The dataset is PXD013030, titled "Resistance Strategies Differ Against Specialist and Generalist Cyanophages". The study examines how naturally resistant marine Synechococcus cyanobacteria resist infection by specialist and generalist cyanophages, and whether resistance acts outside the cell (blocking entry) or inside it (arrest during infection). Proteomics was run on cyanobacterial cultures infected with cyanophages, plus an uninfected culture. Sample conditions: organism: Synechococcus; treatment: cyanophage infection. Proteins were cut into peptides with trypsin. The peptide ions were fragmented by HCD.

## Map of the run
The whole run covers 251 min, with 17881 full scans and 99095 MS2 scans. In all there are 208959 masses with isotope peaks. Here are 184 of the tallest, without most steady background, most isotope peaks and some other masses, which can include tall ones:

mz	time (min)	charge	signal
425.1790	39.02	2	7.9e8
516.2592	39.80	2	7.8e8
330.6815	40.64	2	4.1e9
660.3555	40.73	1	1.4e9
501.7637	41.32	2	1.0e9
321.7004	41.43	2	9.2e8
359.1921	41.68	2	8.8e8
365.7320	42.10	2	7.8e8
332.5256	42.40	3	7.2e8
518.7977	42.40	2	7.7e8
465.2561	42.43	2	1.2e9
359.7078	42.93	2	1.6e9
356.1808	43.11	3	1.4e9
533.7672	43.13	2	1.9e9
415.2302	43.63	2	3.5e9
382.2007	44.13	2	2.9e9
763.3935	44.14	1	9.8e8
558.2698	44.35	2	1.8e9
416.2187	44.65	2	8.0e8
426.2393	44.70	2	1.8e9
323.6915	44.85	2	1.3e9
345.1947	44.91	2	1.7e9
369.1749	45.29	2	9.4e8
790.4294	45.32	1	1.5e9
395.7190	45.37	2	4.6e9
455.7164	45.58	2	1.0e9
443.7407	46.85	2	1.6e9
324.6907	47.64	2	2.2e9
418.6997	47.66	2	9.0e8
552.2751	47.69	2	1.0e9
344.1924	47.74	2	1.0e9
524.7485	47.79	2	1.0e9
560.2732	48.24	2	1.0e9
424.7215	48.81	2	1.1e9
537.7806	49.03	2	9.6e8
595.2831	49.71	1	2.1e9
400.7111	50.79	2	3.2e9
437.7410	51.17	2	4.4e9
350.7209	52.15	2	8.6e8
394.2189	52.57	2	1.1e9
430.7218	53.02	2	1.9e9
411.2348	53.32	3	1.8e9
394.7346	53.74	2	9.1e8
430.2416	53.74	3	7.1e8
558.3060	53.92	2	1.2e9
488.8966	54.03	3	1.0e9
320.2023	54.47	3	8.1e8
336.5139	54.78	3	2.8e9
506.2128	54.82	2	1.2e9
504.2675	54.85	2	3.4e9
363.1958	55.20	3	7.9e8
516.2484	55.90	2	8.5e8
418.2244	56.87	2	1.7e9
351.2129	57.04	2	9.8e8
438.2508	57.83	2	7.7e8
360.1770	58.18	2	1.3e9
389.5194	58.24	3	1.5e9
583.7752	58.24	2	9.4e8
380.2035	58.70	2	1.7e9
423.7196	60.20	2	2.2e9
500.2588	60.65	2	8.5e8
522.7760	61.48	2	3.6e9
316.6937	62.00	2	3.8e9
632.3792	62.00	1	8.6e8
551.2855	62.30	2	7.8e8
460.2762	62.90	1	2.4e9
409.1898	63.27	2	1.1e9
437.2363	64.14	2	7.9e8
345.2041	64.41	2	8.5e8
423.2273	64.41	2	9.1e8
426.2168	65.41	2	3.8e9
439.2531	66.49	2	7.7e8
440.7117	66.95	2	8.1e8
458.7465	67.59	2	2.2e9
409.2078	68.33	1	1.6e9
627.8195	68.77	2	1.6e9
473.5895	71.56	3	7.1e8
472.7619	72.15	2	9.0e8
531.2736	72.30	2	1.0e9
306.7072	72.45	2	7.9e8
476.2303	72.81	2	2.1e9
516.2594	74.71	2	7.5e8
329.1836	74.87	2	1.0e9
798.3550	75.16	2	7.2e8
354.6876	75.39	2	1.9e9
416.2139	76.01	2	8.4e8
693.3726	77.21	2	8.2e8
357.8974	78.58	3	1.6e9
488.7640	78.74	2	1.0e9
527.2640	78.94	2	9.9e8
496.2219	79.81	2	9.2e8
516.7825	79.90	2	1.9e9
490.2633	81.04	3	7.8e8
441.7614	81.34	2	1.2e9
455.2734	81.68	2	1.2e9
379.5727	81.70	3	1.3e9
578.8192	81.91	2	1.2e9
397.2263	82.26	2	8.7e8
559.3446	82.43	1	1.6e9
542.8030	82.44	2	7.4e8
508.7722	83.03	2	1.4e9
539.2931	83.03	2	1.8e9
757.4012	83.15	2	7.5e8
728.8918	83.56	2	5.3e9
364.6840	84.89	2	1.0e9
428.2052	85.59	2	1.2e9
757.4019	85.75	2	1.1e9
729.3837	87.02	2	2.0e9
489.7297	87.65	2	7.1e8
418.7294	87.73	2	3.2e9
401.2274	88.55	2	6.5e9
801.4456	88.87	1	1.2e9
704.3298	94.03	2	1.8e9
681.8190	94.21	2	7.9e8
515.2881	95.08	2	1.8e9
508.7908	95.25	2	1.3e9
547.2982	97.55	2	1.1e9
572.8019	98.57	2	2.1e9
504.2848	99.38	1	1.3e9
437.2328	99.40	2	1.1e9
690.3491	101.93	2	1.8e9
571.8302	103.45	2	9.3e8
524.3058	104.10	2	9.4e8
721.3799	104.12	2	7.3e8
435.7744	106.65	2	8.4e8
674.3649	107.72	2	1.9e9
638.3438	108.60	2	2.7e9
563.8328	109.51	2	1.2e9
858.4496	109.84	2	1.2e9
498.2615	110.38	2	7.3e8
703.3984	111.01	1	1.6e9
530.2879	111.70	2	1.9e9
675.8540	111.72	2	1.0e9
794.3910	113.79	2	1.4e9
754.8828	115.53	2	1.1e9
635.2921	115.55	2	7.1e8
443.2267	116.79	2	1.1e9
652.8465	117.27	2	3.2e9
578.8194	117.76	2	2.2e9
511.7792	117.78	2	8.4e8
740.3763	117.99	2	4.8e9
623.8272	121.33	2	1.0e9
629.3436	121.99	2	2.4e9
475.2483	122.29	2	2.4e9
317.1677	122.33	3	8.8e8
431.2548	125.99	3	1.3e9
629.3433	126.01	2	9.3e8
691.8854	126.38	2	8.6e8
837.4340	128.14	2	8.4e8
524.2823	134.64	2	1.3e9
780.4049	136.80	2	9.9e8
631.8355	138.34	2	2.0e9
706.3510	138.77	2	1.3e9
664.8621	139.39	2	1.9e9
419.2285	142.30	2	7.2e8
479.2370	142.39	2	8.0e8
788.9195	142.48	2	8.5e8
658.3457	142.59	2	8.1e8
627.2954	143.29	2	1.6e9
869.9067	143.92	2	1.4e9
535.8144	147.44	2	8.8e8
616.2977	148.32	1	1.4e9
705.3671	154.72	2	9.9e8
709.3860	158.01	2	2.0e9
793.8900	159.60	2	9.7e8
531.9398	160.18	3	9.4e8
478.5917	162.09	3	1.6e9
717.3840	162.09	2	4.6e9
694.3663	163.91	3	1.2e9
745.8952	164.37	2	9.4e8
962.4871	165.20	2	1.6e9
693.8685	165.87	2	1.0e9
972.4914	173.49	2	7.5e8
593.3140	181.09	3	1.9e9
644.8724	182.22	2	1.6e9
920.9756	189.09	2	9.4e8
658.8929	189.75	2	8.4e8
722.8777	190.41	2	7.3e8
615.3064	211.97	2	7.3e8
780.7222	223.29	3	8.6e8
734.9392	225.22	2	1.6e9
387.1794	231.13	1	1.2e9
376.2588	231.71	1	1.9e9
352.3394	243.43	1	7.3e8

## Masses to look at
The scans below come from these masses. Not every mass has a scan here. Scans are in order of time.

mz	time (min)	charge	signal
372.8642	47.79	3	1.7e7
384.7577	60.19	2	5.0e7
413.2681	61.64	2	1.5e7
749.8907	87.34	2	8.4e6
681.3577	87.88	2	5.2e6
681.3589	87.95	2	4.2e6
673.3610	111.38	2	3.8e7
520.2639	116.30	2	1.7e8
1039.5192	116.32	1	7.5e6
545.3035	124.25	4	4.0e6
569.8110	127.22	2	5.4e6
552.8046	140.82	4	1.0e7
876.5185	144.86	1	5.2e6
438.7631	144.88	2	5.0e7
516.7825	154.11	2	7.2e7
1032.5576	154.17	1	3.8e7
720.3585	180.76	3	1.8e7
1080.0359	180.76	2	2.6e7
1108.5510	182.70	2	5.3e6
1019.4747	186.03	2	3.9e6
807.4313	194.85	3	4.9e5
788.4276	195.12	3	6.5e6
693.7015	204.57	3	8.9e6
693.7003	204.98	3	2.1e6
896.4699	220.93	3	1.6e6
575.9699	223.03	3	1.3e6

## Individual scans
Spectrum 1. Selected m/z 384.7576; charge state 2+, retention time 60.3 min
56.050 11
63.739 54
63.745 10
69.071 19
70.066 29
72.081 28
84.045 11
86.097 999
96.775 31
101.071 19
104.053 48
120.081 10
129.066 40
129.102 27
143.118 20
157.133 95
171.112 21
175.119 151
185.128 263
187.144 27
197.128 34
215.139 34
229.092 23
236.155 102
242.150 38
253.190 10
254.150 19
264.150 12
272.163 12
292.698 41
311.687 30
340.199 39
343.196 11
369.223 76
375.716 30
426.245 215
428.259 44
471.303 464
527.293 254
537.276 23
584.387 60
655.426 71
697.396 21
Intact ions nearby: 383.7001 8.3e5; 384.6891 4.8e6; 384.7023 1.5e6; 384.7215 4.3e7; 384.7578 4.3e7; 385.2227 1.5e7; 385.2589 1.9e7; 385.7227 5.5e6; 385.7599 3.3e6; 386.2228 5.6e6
Peak annotations: {"86.097": "imm L/I", "471.303": "y4", "185.128": "b2", "175.119": "y1", "236.155": "y4++", "157.133": "a2", "655.426": "y6", "584.387": "y5", "292.698": "y5++", "70.066": "imm P"}
Best hit: IAIPAKR, 90%
Another precursor seems to contribute: AGLTGPPR [z=2] - b2 129.066, b3 242.150, b4 343.196, y3 369.223, y4 426.245, y5 527.293, y7 697.396

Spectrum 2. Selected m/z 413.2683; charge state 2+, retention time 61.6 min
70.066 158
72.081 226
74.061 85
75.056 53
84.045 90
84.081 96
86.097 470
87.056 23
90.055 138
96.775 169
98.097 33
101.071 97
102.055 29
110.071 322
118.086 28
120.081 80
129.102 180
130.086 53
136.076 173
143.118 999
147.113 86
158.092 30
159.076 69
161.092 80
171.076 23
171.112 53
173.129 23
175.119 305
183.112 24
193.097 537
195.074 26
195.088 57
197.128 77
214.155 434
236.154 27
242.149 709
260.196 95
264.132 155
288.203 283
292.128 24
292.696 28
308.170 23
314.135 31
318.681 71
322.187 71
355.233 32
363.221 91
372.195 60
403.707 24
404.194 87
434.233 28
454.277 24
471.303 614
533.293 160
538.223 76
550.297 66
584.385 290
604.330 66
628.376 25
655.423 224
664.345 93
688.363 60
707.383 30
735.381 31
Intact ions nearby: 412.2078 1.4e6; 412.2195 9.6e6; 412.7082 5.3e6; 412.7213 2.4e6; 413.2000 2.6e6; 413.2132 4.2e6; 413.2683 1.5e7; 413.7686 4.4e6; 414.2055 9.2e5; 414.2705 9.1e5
Compared with scan 1, this peptide measures about 57.02 Da heavier. Recurring here: scan 1's y1, y4, y4++, y5, y5++ and y6. Moved by the same mass: that scan's b2 to 242.149.
Peak annotations: {"143.118": "a1", "242.149": "b2", "471.303": "y4", "86.097": "imm L/I", "214.155": "a2", "175.119": "y1", "584.385": "y5", "655.423": "y6", "70.066": "imm P", "84.081": "imm K-NH3", "171.112": "b1", "355.233": "b3", "158.092": "y1-NH3", "292.696": "y5++", "236.154": "y4++", "454.277": "y4-NH3"}
Best hit: (cam)-IAIPAKR, 75%

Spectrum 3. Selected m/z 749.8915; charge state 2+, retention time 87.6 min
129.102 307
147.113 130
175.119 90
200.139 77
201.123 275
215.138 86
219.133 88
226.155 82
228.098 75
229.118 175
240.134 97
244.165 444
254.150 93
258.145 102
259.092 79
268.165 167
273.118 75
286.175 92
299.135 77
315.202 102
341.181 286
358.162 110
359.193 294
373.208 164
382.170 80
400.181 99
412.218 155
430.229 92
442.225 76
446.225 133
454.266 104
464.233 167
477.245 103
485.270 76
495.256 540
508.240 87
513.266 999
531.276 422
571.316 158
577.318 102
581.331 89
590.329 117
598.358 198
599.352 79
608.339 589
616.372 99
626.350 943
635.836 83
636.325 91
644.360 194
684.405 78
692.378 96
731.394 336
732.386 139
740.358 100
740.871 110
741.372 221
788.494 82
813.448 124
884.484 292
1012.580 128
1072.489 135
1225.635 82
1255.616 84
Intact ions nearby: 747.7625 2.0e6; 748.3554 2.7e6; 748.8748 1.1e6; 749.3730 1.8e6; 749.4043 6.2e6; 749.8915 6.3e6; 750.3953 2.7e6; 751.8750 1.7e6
Peak annotations: {"244.165": "y2", "129.102": "y1-H2O", "884.484": "y8", "201.123": "a2", "741.372": "p-NH3++", "229.118": "b2", "571.316": "y5", "147.113": "y1", "1012.580": "y9", "813.448": "y7", "358.162": "b3", "315.202": "y3", "692.378": "y12++", "1255.616": "b11", "635.836": "y11++", "226.155": "y2-H2O", "684.405": "y6"}
Best hit: DLEEKAEIQQAPK, 99%

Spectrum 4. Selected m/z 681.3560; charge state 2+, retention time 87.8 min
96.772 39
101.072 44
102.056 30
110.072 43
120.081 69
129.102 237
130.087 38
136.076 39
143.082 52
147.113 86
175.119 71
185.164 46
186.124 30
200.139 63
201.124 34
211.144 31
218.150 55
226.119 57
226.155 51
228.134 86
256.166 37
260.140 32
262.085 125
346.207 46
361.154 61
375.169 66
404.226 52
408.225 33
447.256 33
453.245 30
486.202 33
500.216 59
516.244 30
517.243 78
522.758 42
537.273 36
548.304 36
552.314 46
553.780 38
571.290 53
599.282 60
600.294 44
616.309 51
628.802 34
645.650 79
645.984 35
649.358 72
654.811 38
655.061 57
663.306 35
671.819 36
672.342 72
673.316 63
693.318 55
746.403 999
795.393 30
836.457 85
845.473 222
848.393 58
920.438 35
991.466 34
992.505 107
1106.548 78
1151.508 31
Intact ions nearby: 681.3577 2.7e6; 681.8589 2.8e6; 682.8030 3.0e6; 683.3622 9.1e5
Peak annotations: {"746.403": "y8", "129.102": "y1-H2O", "845.473": "y9", "262.085": "internal-NM(ox)", "992.505": "y10", "228.134": "internal-LN", "147.113": "y1", "517.243": "b5", "1106.548": "y11", "649.358": "y7", "375.169": "internal-LNM(ox)", "200.139": "y2-H2O", "361.154": "internal-NM(ox)V", "599.282": "b6-NH3", "500.216": "b5-NH3", "218.150": "y2", "143.082": "b2", "616.309": "b6", "552.314": "b6-CH4SO", "346.207": "y4", "130.087": "y1-NH3", "553.780": "y11++", "256.166": "b3", "548.304": "y6", "201.124": "y2-NH3", "447.256": "y5", "453.245": "b5-CH4SO"}
Best hit: AALNM(ox)VPTTTGAAK, 99%

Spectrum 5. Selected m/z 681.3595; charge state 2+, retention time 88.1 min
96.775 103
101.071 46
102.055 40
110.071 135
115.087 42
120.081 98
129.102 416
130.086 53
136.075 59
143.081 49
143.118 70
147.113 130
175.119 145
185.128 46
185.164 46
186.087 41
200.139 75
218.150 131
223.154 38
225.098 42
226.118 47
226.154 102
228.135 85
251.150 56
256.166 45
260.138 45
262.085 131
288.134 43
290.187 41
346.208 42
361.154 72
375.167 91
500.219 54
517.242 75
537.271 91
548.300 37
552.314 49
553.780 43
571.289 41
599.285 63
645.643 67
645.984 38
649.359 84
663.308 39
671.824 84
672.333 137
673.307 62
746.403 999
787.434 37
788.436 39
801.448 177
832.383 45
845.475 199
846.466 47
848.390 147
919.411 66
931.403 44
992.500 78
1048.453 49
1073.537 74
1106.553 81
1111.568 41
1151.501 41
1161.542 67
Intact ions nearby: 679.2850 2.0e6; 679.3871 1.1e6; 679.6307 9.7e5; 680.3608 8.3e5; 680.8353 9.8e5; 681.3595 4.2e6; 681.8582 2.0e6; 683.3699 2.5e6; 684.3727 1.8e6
The same precursor as scan 4 and at about the same time. Recurring here: that scan's y4, y6, y7, y8, y9, y10, y11 and y11++.
Peak annotations: {"746.403": "y8", "129.102": "y1-H2O", "845.475": "y9", "218.150": "y2", "147.113": "y1", "375.167": "internal-LNM(ox)", "649.359": "y7", "1106.553": "y11", "992.500": "y10", "200.139": "y2-H2O", "517.242": "b5", "1073.537": "b11", "361.154": "internal-NM(ox)V", "599.285": "b6-NH3", "500.219": "b5-NH3", "130.086": "y1-NH3", "552.314": "b6-CH4SO", "143.081": "b2", "256.166": "b3", "553.780": "y11++", "346.208": "y4", "115.087": "a2", "548.300": "y6"}
Best hit: AALNM(ox)VPTTTGAAK, 99%

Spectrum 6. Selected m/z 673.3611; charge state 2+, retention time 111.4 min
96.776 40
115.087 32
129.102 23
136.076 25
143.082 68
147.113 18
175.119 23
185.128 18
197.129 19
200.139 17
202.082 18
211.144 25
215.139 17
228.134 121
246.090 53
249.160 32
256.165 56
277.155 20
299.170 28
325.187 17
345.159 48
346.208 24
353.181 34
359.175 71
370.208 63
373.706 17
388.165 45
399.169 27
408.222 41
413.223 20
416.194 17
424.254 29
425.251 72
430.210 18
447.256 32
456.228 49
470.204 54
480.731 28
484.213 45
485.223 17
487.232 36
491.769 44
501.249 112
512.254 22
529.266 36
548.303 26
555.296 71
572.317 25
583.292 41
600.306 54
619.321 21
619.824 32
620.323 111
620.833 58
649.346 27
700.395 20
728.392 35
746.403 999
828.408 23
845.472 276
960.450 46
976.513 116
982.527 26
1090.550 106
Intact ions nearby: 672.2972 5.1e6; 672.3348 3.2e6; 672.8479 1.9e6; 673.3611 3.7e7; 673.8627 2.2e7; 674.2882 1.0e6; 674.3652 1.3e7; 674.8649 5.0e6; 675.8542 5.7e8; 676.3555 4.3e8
Compared with scan 4, this peptide measures about 15.99 Da lighter. The peaks in common include scan 4's b3, y1, y4, y5, y6, y7, y8 and y9. Shifted by that mass: that scan's b5 to 501.249, y10 to 976.513, y11 to 1090.550.
Peak annotations: {"746.403": "y8", "845.472": "y9", "228.134": "internal-LN", "976.513": "y10", "501.249": "b5", "1090.550": "y11", "359.175": "internal-LNM", "143.082": "b2", "370.208": "b4", "256.165": "b3", "246.090": "internal-NM", "345.159": "internal-NMV", "583.292": "b6-NH3", "728.392": "y8-H2O", "353.181": "b4-NH3", "447.256": "y5", "115.087": "a2", "299.170": "internal-ALN", "649.346": "y7", "548.303": "y6", "346.208": "y4", "129.102": "y1-H2O", "197.129": "internal-VP", "147.113": "y1", "185.128": "internal-AL", "430.210": "internal-ALNM", "373.706": "y8++", "200.139": "y2-H2O"}
Best hit: AALNMVPTTTGAAK, 99%

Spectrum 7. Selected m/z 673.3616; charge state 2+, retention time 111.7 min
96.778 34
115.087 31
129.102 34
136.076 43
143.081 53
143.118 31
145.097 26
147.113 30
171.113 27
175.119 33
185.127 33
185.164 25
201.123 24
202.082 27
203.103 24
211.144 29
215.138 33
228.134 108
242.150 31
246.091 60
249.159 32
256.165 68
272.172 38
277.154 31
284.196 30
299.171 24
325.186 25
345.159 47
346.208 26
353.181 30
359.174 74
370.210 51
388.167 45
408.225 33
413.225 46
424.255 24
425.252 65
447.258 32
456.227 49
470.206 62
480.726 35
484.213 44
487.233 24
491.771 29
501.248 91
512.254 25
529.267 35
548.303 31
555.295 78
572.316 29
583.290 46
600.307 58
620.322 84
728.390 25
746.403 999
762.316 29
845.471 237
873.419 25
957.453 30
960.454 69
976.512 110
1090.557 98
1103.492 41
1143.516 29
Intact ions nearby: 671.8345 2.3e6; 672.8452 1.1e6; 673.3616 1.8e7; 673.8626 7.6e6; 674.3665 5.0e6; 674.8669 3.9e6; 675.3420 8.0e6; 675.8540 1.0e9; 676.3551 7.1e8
Same precursor as scan 6 and at about the same time. The peaks in common include scan 6's y1, y4, y5, y6, y8, y9, y10 and y11.
Peak annotations: {"746.403": "y8", "845.471": "y9", "976.512": "y10", "228.134": "internal-LN", "1090.557": "y11", "501.248": "b5", "359.174": "internal-LNM", "256.165": "b3", "246.091": "internal-NM", "143.081": "b2", "370.210": "b4", "345.159": "internal-NMV", "583.290": "b6-NH3", "129.102": "y1-H2O", "185.127": "internal-AL", "447.258": "y5", "115.087": "a2", "548.303": "y6", "353.181": "b4-NH3", "147.113": "y1", "346.208": "y4", "728.390": "y8-H2O", "203.103": "internal-TT", "299.171": "internal-ALN", "201.123": "y2-NH3"}
Best hit: AALNMVPTTTGAAK, 99%

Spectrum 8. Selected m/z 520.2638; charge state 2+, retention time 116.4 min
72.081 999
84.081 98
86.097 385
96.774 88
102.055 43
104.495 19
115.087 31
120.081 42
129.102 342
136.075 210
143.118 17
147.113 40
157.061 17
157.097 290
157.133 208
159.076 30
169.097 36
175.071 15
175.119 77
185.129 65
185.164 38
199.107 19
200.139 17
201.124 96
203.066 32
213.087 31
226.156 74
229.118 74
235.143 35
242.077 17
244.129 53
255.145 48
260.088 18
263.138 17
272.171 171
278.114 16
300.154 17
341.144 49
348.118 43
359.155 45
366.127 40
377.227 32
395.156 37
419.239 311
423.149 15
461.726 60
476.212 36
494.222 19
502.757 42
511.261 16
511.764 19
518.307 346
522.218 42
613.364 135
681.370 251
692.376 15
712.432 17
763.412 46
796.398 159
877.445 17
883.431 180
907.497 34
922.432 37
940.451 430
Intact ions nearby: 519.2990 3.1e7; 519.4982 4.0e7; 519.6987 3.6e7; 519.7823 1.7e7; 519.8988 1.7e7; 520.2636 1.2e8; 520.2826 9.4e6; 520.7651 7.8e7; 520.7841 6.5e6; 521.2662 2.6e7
Peak annotations: {"72.081": "imm V", "940.451": "y8", "518.307": "y4", "129.102": "a2", "419.239": "y3", "157.097": "b2", "681.370": "y5", "136.075": "imm Y", "883.431": "y7", "272.171": "y2", "796.398": "y6", "175.119": "y1", "461.726": "y8-H2O++", "244.129": "b3", "341.144": "b4-H2O", "255.145": "y2-NH3", "359.155": "b4", "348.118": "internal-SDY-H2O", "120.081": "imm F", "522.218": "b5", "366.127": "internal-SDY", "922.432": "y8-H2O", "235.143": "internal-YV-CO", "203.066": "internal-SD", "494.222": "a5", "511.764": "p-H2O++ iso1", "260.088": "internal-GSD", "242.077": "internal-GSD-H2O", "263.138": "internal-YV", "511.261": "p-H2O++", "423.149": "internal-GSDY", "175.071": "internal-SD-CO"}
Best hit: VGSDYVFPR, 99%

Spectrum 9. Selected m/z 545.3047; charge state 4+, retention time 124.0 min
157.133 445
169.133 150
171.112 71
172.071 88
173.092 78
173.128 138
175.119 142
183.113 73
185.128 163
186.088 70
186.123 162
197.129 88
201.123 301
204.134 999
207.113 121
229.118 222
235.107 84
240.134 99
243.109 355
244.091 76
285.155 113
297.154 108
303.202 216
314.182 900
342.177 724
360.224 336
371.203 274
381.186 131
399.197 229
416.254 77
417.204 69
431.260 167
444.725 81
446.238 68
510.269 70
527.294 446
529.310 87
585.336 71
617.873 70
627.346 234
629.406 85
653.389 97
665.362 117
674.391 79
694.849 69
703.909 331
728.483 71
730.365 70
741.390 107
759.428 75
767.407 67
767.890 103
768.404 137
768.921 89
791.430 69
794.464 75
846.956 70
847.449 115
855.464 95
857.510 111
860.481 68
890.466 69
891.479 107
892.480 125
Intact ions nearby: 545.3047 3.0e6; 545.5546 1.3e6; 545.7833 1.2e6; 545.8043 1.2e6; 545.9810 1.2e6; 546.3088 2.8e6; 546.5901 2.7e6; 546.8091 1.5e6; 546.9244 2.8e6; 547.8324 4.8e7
Peak annotations: {"314.182": "y6++", "157.133": "a2", "201.123": "y2-NH3", "371.203": "y7++", "627.346": "y6", "185.128": "b2", "665.362": "y19+++", "285.155": "internal-LNG", "741.390": "y7", "855.464": "y16++", "416.254": "y4", "846.956": "y16-NH3++", "791.430": "y15++"}
Best hit: ALNGIQLDKDLAGKNPNPTAK, 90%

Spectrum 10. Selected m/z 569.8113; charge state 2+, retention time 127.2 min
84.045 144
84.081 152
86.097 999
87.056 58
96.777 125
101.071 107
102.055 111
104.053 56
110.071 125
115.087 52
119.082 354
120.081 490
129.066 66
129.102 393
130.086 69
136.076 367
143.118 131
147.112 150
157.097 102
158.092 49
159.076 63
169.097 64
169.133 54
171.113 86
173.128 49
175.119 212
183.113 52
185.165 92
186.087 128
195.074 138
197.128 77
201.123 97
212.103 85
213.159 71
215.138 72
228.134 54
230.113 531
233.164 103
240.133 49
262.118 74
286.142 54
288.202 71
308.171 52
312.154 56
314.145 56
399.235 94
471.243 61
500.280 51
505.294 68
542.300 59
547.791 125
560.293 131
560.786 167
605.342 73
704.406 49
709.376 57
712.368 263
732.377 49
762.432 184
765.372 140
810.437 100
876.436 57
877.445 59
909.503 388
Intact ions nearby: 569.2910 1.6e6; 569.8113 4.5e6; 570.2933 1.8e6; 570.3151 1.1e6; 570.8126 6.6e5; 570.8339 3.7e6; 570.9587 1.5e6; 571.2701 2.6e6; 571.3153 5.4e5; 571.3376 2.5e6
Peak annotations: {"86.097": "imm L/I", "230.113": "b2", "120.081": "imm F", "129.102": "y1-H2O", "909.503": "y9", "762.432": "y8", "84.081": "imm K-NH3", "147.112": "y1", "84.045": "imm Q-NH3", "101.071": "imm Q", "212.103": "b2-H2O", "130.086": "y1-NH3", "505.294": "y5"}
Best hit: TQFGSITGSLK, 70%

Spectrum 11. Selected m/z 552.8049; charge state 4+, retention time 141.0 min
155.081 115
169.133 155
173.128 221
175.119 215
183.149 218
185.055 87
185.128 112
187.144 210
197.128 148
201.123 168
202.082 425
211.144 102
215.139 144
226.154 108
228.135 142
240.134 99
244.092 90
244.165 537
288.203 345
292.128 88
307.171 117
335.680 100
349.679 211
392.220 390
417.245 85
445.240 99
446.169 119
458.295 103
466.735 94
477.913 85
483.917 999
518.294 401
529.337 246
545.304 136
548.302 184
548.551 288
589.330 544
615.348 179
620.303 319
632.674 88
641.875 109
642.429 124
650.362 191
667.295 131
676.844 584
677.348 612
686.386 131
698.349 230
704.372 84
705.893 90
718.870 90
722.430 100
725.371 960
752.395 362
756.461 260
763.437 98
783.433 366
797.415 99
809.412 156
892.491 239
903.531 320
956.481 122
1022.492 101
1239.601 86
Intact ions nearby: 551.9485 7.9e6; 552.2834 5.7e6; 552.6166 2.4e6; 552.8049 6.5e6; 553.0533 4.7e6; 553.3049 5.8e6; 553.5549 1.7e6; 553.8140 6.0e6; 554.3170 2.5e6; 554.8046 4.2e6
Peak annotations: {"244.165": "y2", "392.220": "y8++", "783.433": "y8", "548.551": "p-NH3++++", "548.302": "p-H2O++++", "615.348": "y6", "667.295": "b6-H2O", "686.386": "y7", "226.154": "y2-H2O", "445.240": "y4", "797.415": "b14++", "705.893": "y13++", "632.674": "y17+++", "704.372": "b12-H2O++"}
Best hit: QALNEELEKIEKPAGISNPK, 90%

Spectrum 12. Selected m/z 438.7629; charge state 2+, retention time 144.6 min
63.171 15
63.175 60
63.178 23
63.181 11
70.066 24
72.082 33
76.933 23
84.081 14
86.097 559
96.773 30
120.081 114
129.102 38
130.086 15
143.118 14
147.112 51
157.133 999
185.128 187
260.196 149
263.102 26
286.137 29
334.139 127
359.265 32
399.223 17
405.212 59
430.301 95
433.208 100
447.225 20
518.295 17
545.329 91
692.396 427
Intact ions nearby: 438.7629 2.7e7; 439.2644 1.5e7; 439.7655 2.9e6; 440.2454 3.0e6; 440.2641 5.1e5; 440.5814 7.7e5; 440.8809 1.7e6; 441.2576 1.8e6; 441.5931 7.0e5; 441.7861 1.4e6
Peak annotations: {"157.133": "a2", "86.097": "imm L/I", "692.396": "y6", "185.128": "b2", "260.196": "y2", "334.139": "internal-FDA", "120.081": "imm F", "433.208": "internal-FDAV", "430.301": "y4", "545.329": "y5", "147.112": "y1", "129.102": "y1-H2O", "72.082": "imm V", "359.265": "y3", "286.137": "internal-DAV", "263.102": "internal-FD", "447.225": "b4", "399.223": "internal-DAVI", "130.086": "y1-NH3", "84.081": "imm K-NH3"}
Best hit: AIFDAVIK, 99%

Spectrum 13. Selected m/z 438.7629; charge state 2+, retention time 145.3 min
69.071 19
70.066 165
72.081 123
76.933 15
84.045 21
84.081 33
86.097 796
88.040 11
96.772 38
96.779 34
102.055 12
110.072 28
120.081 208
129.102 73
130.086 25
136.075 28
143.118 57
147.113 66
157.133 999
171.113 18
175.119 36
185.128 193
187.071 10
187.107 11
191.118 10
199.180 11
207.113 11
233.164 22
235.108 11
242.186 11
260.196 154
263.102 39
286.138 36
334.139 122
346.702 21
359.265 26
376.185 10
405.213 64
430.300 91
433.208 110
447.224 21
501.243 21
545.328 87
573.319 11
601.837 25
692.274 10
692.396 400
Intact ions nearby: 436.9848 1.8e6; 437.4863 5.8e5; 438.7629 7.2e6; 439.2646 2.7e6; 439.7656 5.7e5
The same precursor as scan 12. Shared peaks include that scan's b2, b4, y1, y2, y3, y4, y5 and y6.
Peak annotations: {"157.133": "a2", "86.097": "imm L/I", "692.396": "y6", "120.081": "imm F", "185.128": "b2", "260.196": "y2", "72.081": "imm V", "334.139": "internal-FDA", "433.208": "internal-FDAV", "430.300": "y4", "545.328": "y5", "129.102": "y1-H2O", "147.113": "y1", "143.118": "internal-AV-CO", "263.102": "internal-FD", "286.138": "internal-DAV", "84.081": "imm K-NH3", "359.265": "y3", "130.086": "y1-NH3", "447.224": "b4", "346.702": "y6++", "171.113": "internal-AV", "235.108": "internal-FD-CO", "242.186": "y2-H2O", "88.040": "imm D", "376.185": "internal-IFD", "187.071": "internal-DA"}
Best hit: AIFDAVIK, 99%

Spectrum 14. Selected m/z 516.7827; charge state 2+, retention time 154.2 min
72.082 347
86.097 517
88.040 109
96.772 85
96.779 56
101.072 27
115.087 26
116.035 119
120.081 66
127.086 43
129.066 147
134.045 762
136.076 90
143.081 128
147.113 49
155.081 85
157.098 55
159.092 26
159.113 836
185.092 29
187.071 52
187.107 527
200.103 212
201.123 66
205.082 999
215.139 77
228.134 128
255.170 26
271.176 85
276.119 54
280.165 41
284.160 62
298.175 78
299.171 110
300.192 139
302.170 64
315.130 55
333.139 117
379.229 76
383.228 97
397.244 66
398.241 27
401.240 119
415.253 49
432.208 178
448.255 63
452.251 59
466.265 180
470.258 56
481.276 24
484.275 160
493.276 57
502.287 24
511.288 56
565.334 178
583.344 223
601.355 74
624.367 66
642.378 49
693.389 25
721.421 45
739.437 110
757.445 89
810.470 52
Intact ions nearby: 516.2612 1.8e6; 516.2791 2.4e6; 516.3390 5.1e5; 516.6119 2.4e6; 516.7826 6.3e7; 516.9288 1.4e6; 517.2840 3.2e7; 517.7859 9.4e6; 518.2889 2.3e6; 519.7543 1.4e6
Peak annotations: {"205.082": "y2", "159.113": "a2", "134.045": "y1", "187.107": "b2", "86.097": "imm L/I", "72.082": "imm V", "583.344": "b6-H2O", "200.103": "internal-GAA", "432.208": "y5", "484.275": "b5-H2O", "129.066": "internal-GA", "300.192": "b3", "143.081": "internal-AA", "228.134": "internal-VGA", "401.240": "b4", "116.035": "y1-H2O", "333.139": "y4", "739.437": "b8-H2O", "299.171": "internal-VGAA", "88.040": "imm D", "383.228": "b4-H2O", "757.445": "b8", "215.139": "internal-IT", "601.355": "b6", "201.123": "internal-TV", "302.170": "internal-TTV", "284.160": "internal-TTV-H2O", "157.098": "internal-VG", "315.130": "y4-H2O", "276.119": "y3", "810.470": "b9-H2O", "187.071": "y2-H2O", "415.253": "internal-VITT", "101.072": "internal-GA-CO", "115.087": "internal-AA-CO", "502.287": "b5"}
Best hit: SVITTVVGAAD, 99%

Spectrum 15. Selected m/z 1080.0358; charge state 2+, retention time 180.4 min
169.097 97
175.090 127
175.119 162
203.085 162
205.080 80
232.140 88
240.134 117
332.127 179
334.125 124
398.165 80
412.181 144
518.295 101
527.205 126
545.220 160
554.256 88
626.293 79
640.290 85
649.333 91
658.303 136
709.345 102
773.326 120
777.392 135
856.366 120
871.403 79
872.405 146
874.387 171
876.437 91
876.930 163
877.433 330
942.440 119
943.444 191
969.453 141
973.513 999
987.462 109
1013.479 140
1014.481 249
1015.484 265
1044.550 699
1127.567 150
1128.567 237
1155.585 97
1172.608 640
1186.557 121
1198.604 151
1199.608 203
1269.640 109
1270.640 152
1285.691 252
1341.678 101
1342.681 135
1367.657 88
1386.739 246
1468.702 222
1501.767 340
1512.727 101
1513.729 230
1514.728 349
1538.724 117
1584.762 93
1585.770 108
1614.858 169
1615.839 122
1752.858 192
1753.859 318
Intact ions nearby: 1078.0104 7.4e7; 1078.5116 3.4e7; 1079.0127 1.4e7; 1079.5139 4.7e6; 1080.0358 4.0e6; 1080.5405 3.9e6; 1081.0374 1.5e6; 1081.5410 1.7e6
Peak annotations: {"973.513": "y8", "1044.550": "y9", "1172.608": "y10", "1501.767": "y13", "1285.691": "y11", "1386.739": "y12", "1614.858": "y14", "175.119": "y1", "545.220": "b6", "969.453": "b10-H2O", "658.303": "b7", "777.392": "y6", "527.205": "b6-H2O", "1186.557": "b12", "773.326": "b8", "856.366": "b9-H2O", "987.462": "b10", "518.295": "y4", "169.097": "internal-AP", "1155.585": "y10-NH3", "649.333": "y5", "640.290": "b7-H2O", "398.165": "b5-H2O"}
Best hit: SAGAEELDTLQAPVQMTLER, 99%

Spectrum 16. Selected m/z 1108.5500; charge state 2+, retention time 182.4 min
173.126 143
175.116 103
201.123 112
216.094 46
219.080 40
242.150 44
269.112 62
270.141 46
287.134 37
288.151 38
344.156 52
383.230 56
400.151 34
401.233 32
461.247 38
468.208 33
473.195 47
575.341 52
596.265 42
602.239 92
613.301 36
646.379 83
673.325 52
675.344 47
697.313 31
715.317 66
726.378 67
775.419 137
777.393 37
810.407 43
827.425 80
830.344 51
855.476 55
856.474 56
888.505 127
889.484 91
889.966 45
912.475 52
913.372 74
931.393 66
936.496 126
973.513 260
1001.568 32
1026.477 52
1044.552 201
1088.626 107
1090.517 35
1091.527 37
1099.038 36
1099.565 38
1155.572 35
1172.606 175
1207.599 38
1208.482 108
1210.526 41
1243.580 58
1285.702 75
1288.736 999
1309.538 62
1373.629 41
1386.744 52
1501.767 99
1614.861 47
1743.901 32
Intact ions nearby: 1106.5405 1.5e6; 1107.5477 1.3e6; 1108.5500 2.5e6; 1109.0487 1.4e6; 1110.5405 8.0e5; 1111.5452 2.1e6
Against scan 15, the neutral mass is about 57.03 Da heavier. Recurring here: scan 15's y6, y8, y9, y10, y11, y12, y13 and y14. Moved by the same mass: scan 15's b6 to 602.239, b7 to 715.317, b8 to 830.344, b12 to 1243.580.
Peak annotations: {"973.513": "y8", "1044.552": "y9", "1172.606": "y10", "175.116": "y1", "1501.767": "y13", "602.239": "b6", "1285.702": "y11", "913.372": "b9-H2O", "715.317": "b7", "931.393": "b9", "1243.580": "b12", "1026.477": "b10-H2O", "1386.744": "y12", "344.156": "b4", "830.344": "b8", "1614.861": "y14", "473.195": "b5", "216.094": "b2", "777.393": "y6", "287.134": "y2-NH3", "1155.572": "y10-NH3", "1743.901": "y15", "697.313": "b7-H2O"}
Best hit: (cam)-SAGAEELDTLQAPVQMTLER, 70%

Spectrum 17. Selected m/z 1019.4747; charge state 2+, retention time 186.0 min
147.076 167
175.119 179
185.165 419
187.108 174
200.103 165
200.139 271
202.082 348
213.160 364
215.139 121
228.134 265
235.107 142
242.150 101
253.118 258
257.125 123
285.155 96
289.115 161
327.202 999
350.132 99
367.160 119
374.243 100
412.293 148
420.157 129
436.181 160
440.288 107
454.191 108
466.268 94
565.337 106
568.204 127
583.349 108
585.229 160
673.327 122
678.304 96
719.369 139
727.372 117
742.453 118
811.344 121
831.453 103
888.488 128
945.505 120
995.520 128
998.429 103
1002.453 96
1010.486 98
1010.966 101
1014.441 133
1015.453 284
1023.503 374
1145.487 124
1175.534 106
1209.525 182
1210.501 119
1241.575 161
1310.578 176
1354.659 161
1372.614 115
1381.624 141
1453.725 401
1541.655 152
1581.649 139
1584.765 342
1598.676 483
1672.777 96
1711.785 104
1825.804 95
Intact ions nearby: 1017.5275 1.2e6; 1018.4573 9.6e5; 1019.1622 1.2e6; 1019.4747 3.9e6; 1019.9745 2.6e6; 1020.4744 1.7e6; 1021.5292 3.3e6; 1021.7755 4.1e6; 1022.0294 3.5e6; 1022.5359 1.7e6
Peak annotations: {"327.202": "b3", "1598.676": "y15", "185.165": "a2", "1453.725": "b14", "1023.503": "b10", "213.160": "b2", "202.082": "internal-SN", "1584.765": "b15", "1015.453": "y9", "200.139": "internal-NL-CO", "228.134": "internal-NL", "253.118": "y2", "1209.525": "y11", "1310.578": "y12", "1354.659": "b13", "289.115": "internal-SNS", "585.229": "y5", "436.181": "y4-H2O", "1541.655": "y14", "412.293": "a4", "235.107": "y2-H2O", "1381.624": "y13", "1581.649": "y15-NH3", "420.157": "internal-MSNS", "568.204": "y5-NH3", "367.160": "y3", "727.372": "b14++", "454.191": "y4", "440.288": "b4", "1711.785": "y16", "998.429": "y9-NH3", "1010.966": "p-NH3++", "350.132": "y3-NH3", "1010.486": "p-H2O++", "285.155": "internal-NLG", "1825.804": "y17"}
Best hit: LVNLGC(cam)ATGHPSFVMSNSF, 99%

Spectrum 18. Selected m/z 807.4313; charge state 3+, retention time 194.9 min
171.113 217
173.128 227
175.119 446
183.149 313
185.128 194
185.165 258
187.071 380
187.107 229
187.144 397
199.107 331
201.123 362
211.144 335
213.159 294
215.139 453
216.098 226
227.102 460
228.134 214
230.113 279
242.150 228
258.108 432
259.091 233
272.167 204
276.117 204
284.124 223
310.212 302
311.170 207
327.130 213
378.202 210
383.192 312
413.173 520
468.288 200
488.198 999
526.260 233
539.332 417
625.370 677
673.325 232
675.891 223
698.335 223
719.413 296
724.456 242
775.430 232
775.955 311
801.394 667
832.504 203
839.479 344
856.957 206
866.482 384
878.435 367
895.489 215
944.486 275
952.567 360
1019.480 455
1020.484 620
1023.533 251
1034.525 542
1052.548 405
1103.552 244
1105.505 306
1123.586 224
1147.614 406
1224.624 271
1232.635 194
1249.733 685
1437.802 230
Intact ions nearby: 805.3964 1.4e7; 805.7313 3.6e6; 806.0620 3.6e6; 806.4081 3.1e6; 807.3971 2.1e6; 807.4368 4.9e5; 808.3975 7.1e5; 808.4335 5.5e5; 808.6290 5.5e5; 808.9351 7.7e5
Peak annotations: {"1249.733": "y11", "625.370": "y11++", "175.119": "y1", "539.332": "y5", "952.567": "y8", "839.479": "y7", "775.955": "y14++", "719.413": "y13++", "230.113": "b2", "724.456": "y6", "1437.802": "y13", "1123.586": "b20++", "675.891": "y12++", "327.130": "b3-H2O", "272.167": "y2", "832.504": "y15++"}
Best hit: QTDPWELISTPTVLDK(cam)PVAPR, 85%

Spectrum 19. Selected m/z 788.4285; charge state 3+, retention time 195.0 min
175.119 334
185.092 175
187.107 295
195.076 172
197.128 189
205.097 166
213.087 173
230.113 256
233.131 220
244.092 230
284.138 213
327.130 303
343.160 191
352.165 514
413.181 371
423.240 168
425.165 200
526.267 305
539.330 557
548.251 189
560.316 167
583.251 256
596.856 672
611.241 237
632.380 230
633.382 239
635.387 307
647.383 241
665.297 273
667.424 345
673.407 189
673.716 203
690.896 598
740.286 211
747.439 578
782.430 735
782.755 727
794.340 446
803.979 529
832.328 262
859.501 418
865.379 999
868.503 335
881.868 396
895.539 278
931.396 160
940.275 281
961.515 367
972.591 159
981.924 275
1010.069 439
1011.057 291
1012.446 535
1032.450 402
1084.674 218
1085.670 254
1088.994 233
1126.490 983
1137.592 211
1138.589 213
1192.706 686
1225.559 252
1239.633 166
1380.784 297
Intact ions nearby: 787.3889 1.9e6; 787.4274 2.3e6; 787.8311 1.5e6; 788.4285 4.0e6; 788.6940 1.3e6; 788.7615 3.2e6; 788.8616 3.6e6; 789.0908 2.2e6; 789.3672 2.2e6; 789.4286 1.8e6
Against scan 18, the neutral mass is about 57.01 Da lighter. Recurring here: scan 18's b2, y1 and y5. Shifted by that mass, divided by the ion's charge: scan 18's y8 to 895.539, y11 to 1192.706, y11++ to 596.856, y12++ to 647.383, y13 to 1380.784.
Peak annotations: {"782.755": "p-NH3+++", "1192.706": "y11", "596.856": "y11++", "690.896": "y13++", "747.439": "y14++", "539.330": "y5", "803.979": "y15++", "1010.069": "y18++", "859.501": "y16-H2O++", "413.181": "internal-PWE", "667.424": "y6", "868.503": "y16++", "175.119": "y1", "526.267": "internal-PWEL", "327.130": "b3-H2O", "1380.784": "y13", "895.539": "y8", "230.113": "b2", "647.383": "y12++", "611.241": "b5-NH3", "284.138": "internal-PW", "740.286": "b6-NH3", "673.716": "y18+++", "425.165": "b4-NH3", "197.128": "internal-PV", "213.087": "b2-NH3"}
Best hit: QTDPWELISTPTVLDKPVAPR, 99%

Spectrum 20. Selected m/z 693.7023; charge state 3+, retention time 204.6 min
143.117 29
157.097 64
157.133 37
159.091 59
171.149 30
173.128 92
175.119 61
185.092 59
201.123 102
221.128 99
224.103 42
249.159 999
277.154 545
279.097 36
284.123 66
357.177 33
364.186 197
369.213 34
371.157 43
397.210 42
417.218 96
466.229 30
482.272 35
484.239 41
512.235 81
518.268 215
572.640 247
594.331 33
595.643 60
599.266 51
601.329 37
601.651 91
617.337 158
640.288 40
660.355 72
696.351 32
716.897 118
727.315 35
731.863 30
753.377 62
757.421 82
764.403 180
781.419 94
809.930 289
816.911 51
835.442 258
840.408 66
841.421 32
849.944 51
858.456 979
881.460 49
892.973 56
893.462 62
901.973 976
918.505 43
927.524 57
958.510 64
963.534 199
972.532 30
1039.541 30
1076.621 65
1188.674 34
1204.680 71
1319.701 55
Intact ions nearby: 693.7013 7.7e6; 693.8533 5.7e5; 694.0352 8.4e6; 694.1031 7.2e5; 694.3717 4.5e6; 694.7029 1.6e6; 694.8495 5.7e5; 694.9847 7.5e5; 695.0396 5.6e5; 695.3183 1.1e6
Peak annotations: {"249.159": "a2", "858.456": "y16++", "901.973": "y17++", "277.154": "b2", "809.930": "y15++", "835.442": "y8", "572.640": "y16+++", "963.534": "y9", "364.186": "b3", "764.403": "y7", "617.337": "y6", "716.897": "y13++", "201.123": "internal-LS", "417.218": "y4", "781.419": "b14++", "173.128": "internal-LS-CO", "601.651": "y17+++", "512.235": "internal-PGELD", "660.355": "y12++", "1204.680": "y11", "284.123": "internal-PGE", "1076.621": "y10", "958.510": "y18++", "157.097": "internal-SP-CO", "893.462": "y17-NH3++", "175.119": "y1", "185.092": "internal-SP", "892.973": "y17-H2O++", "1319.701": "y12", "849.944": "y16-NH3++", "371.157": "internal-SPGE", "397.210": "internal-PGEL", "640.288": "internal-PGELDQ", "482.272": "y9++", "357.177": "internal-LDQ", "594.331": "y11-NH3++"}
Best hit: YLSPGELDQIKAFVTGGQR, 99%

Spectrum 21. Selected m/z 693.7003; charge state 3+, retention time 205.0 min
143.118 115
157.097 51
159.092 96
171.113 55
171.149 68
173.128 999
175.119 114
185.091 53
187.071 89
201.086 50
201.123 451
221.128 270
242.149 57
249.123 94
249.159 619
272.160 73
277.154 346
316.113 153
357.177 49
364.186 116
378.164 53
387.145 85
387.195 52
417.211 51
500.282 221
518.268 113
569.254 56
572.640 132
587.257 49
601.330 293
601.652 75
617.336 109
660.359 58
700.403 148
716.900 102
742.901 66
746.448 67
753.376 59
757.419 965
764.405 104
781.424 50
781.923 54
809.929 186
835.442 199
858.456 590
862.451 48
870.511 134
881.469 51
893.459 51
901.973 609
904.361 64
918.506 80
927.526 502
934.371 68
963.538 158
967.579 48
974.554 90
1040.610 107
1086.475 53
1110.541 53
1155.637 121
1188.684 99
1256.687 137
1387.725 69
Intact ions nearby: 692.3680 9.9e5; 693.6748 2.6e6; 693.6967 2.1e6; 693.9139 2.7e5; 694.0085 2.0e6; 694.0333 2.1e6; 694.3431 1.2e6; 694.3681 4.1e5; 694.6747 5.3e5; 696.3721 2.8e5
Same precursor as scan 20 and at about the same time. The peaks in common include that scan's y9, y12++, y13++, y15++, y16++, y16+++, y17++ and y17+++.
Peak annotations: {"249.159": "a2", "901.973": "y17++", "858.456": "y16++", "277.154": "b2", "835.442": "y8", "809.929": "y15++", "963.538": "y9", "572.640": "y16+++", "364.186": "b3", "175.119": "y1", "617.336": "y6", "764.405": "y7", "716.900": "y13++", "601.652": "y17+++", "660.359": "y12++", "781.923": "b14++ iso1", "893.459": "y17-NH3++", "781.424": "b14++", "357.177": "internal-LDQ"}
Best hit: YLSPGELDQIKAFVTGGQR, 99%

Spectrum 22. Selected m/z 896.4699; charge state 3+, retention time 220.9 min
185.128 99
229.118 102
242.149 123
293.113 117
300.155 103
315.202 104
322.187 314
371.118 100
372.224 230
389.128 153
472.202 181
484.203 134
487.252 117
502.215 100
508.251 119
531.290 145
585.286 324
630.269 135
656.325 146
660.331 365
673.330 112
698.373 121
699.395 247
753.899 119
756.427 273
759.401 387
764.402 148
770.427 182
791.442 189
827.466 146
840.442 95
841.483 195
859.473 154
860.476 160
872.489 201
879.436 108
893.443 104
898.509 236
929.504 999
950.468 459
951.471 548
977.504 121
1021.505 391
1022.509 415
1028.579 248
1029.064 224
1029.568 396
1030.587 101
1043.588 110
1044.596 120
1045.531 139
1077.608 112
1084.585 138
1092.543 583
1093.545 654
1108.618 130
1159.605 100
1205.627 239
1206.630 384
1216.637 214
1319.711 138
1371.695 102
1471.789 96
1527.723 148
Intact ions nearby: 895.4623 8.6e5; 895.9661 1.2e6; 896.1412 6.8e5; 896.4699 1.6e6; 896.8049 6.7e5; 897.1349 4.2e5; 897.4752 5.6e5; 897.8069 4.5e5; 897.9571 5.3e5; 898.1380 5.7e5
Peak annotations: {"929.504": "y8", "1029.568": "y19++ iso1", "759.401": "y6", "660.331": "y5", "756.427": "y14++", "1028.579": "y9", "1029.064": "y19++", "1216.637": "y11", "872.489": "y7", "389.128": "b4", "764.402": "b15++", "531.290": "y4", "1084.585": "y20-NH3++", "630.269": "b6", "484.203": "b5-H2O", "879.436": "b17++", "1371.695": "b13", "1159.605": "y10", "502.215": "b5", "371.118": "b4-H2O"}
Best hit: DDGTLQPIHPTPVVGMVGLVENIER as its M+1 isotope, 99%

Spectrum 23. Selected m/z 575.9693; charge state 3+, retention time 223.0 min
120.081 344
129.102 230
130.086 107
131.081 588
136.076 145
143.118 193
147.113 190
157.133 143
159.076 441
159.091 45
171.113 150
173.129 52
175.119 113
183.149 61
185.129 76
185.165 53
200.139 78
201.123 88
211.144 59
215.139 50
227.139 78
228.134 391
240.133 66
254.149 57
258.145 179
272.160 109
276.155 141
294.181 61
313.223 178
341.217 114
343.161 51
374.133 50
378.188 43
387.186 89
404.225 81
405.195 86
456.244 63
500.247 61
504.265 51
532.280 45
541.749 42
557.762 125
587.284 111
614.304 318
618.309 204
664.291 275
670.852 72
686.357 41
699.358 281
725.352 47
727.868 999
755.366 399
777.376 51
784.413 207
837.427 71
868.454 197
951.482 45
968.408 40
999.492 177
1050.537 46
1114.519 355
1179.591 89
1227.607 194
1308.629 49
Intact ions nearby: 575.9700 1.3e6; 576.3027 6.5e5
Peak annotations: {"727.868": "y13++", "131.081": "a2", "159.076": "b2", "755.366": "y6", "228.134": "internal-IGG", "1114.519": "y9", "614.304": "y10++", "699.358": "y12++", "129.102": "y1-H2O", "784.413": "y14++", "618.309": "y5", "868.454": "y7", "1227.607": "y10", "143.118": "internal-IG-CO", "147.113": "y1", "258.145": "y2-H2O", "999.492": "y8", "171.113": "internal-IG", "157.133": "internal-AI-CO", "276.155": "y2", "557.762": "y9++", "341.217": "internal-IGGI", "272.160": "b3", "130.086": "y1-NH3", "387.186": "y3-H2O", "405.195": "y3", "185.129": "internal-AI", "670.852": "y11++", "500.247": "y8++", "254.149": "b3-H2O", "343.161": "internal-NVE", "504.265": "y4", "378.188": "y6++"}
Best hit: SAIGGILDMIHNVEEK, 99%

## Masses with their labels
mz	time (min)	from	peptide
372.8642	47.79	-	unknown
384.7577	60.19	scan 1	IAIPAKR
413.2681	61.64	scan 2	(cam)-IAIPAKR (uncertain)
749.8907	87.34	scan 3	DLEEKAEIQQAPK
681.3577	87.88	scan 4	AALNM(ox)VPTTTGAAK
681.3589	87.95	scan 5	AALNM(ox)VPTTTGAAK
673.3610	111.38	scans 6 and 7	AALNMVPTTTGAAK
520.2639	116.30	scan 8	VGSDYVFPR
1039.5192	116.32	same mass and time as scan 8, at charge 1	VGSDYVFPR
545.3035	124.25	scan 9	ALNGIQLDKDLAGKNPNPTAK
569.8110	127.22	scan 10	TQFGSITGSLK (uncertain)
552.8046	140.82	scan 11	QALNEELEKIEKPAGISNPK
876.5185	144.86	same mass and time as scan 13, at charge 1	AIFDAVIK
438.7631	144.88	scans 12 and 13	AIFDAVIK
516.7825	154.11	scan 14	SVITTVVGAAD
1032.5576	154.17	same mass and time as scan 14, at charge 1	SVITTVVGAAD
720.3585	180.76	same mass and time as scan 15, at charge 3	SAGAEELDTLQAPVQMTLER
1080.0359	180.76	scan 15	SAGAEELDTLQAPVQMTLER
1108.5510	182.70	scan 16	(cam)-SAGAEELDTLQAPVQMTLER (uncertain)
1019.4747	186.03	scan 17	LVNLGC(cam)ATGHPSFVMSNSF
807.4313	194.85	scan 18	QTDPWELISTPTVLDK(cam)PVAPR
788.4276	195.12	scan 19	QTDPWELISTPTVLDKPVAPR
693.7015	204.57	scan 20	YLSPGELDQIKAFVTGGQR
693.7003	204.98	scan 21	YLSPGELDQIKAFVTGGQR
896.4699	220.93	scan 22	DDGTLQPIHPTPVVGMVGLVENIER as its M+1 isotope
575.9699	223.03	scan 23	SAIGGILDMIHNVEEK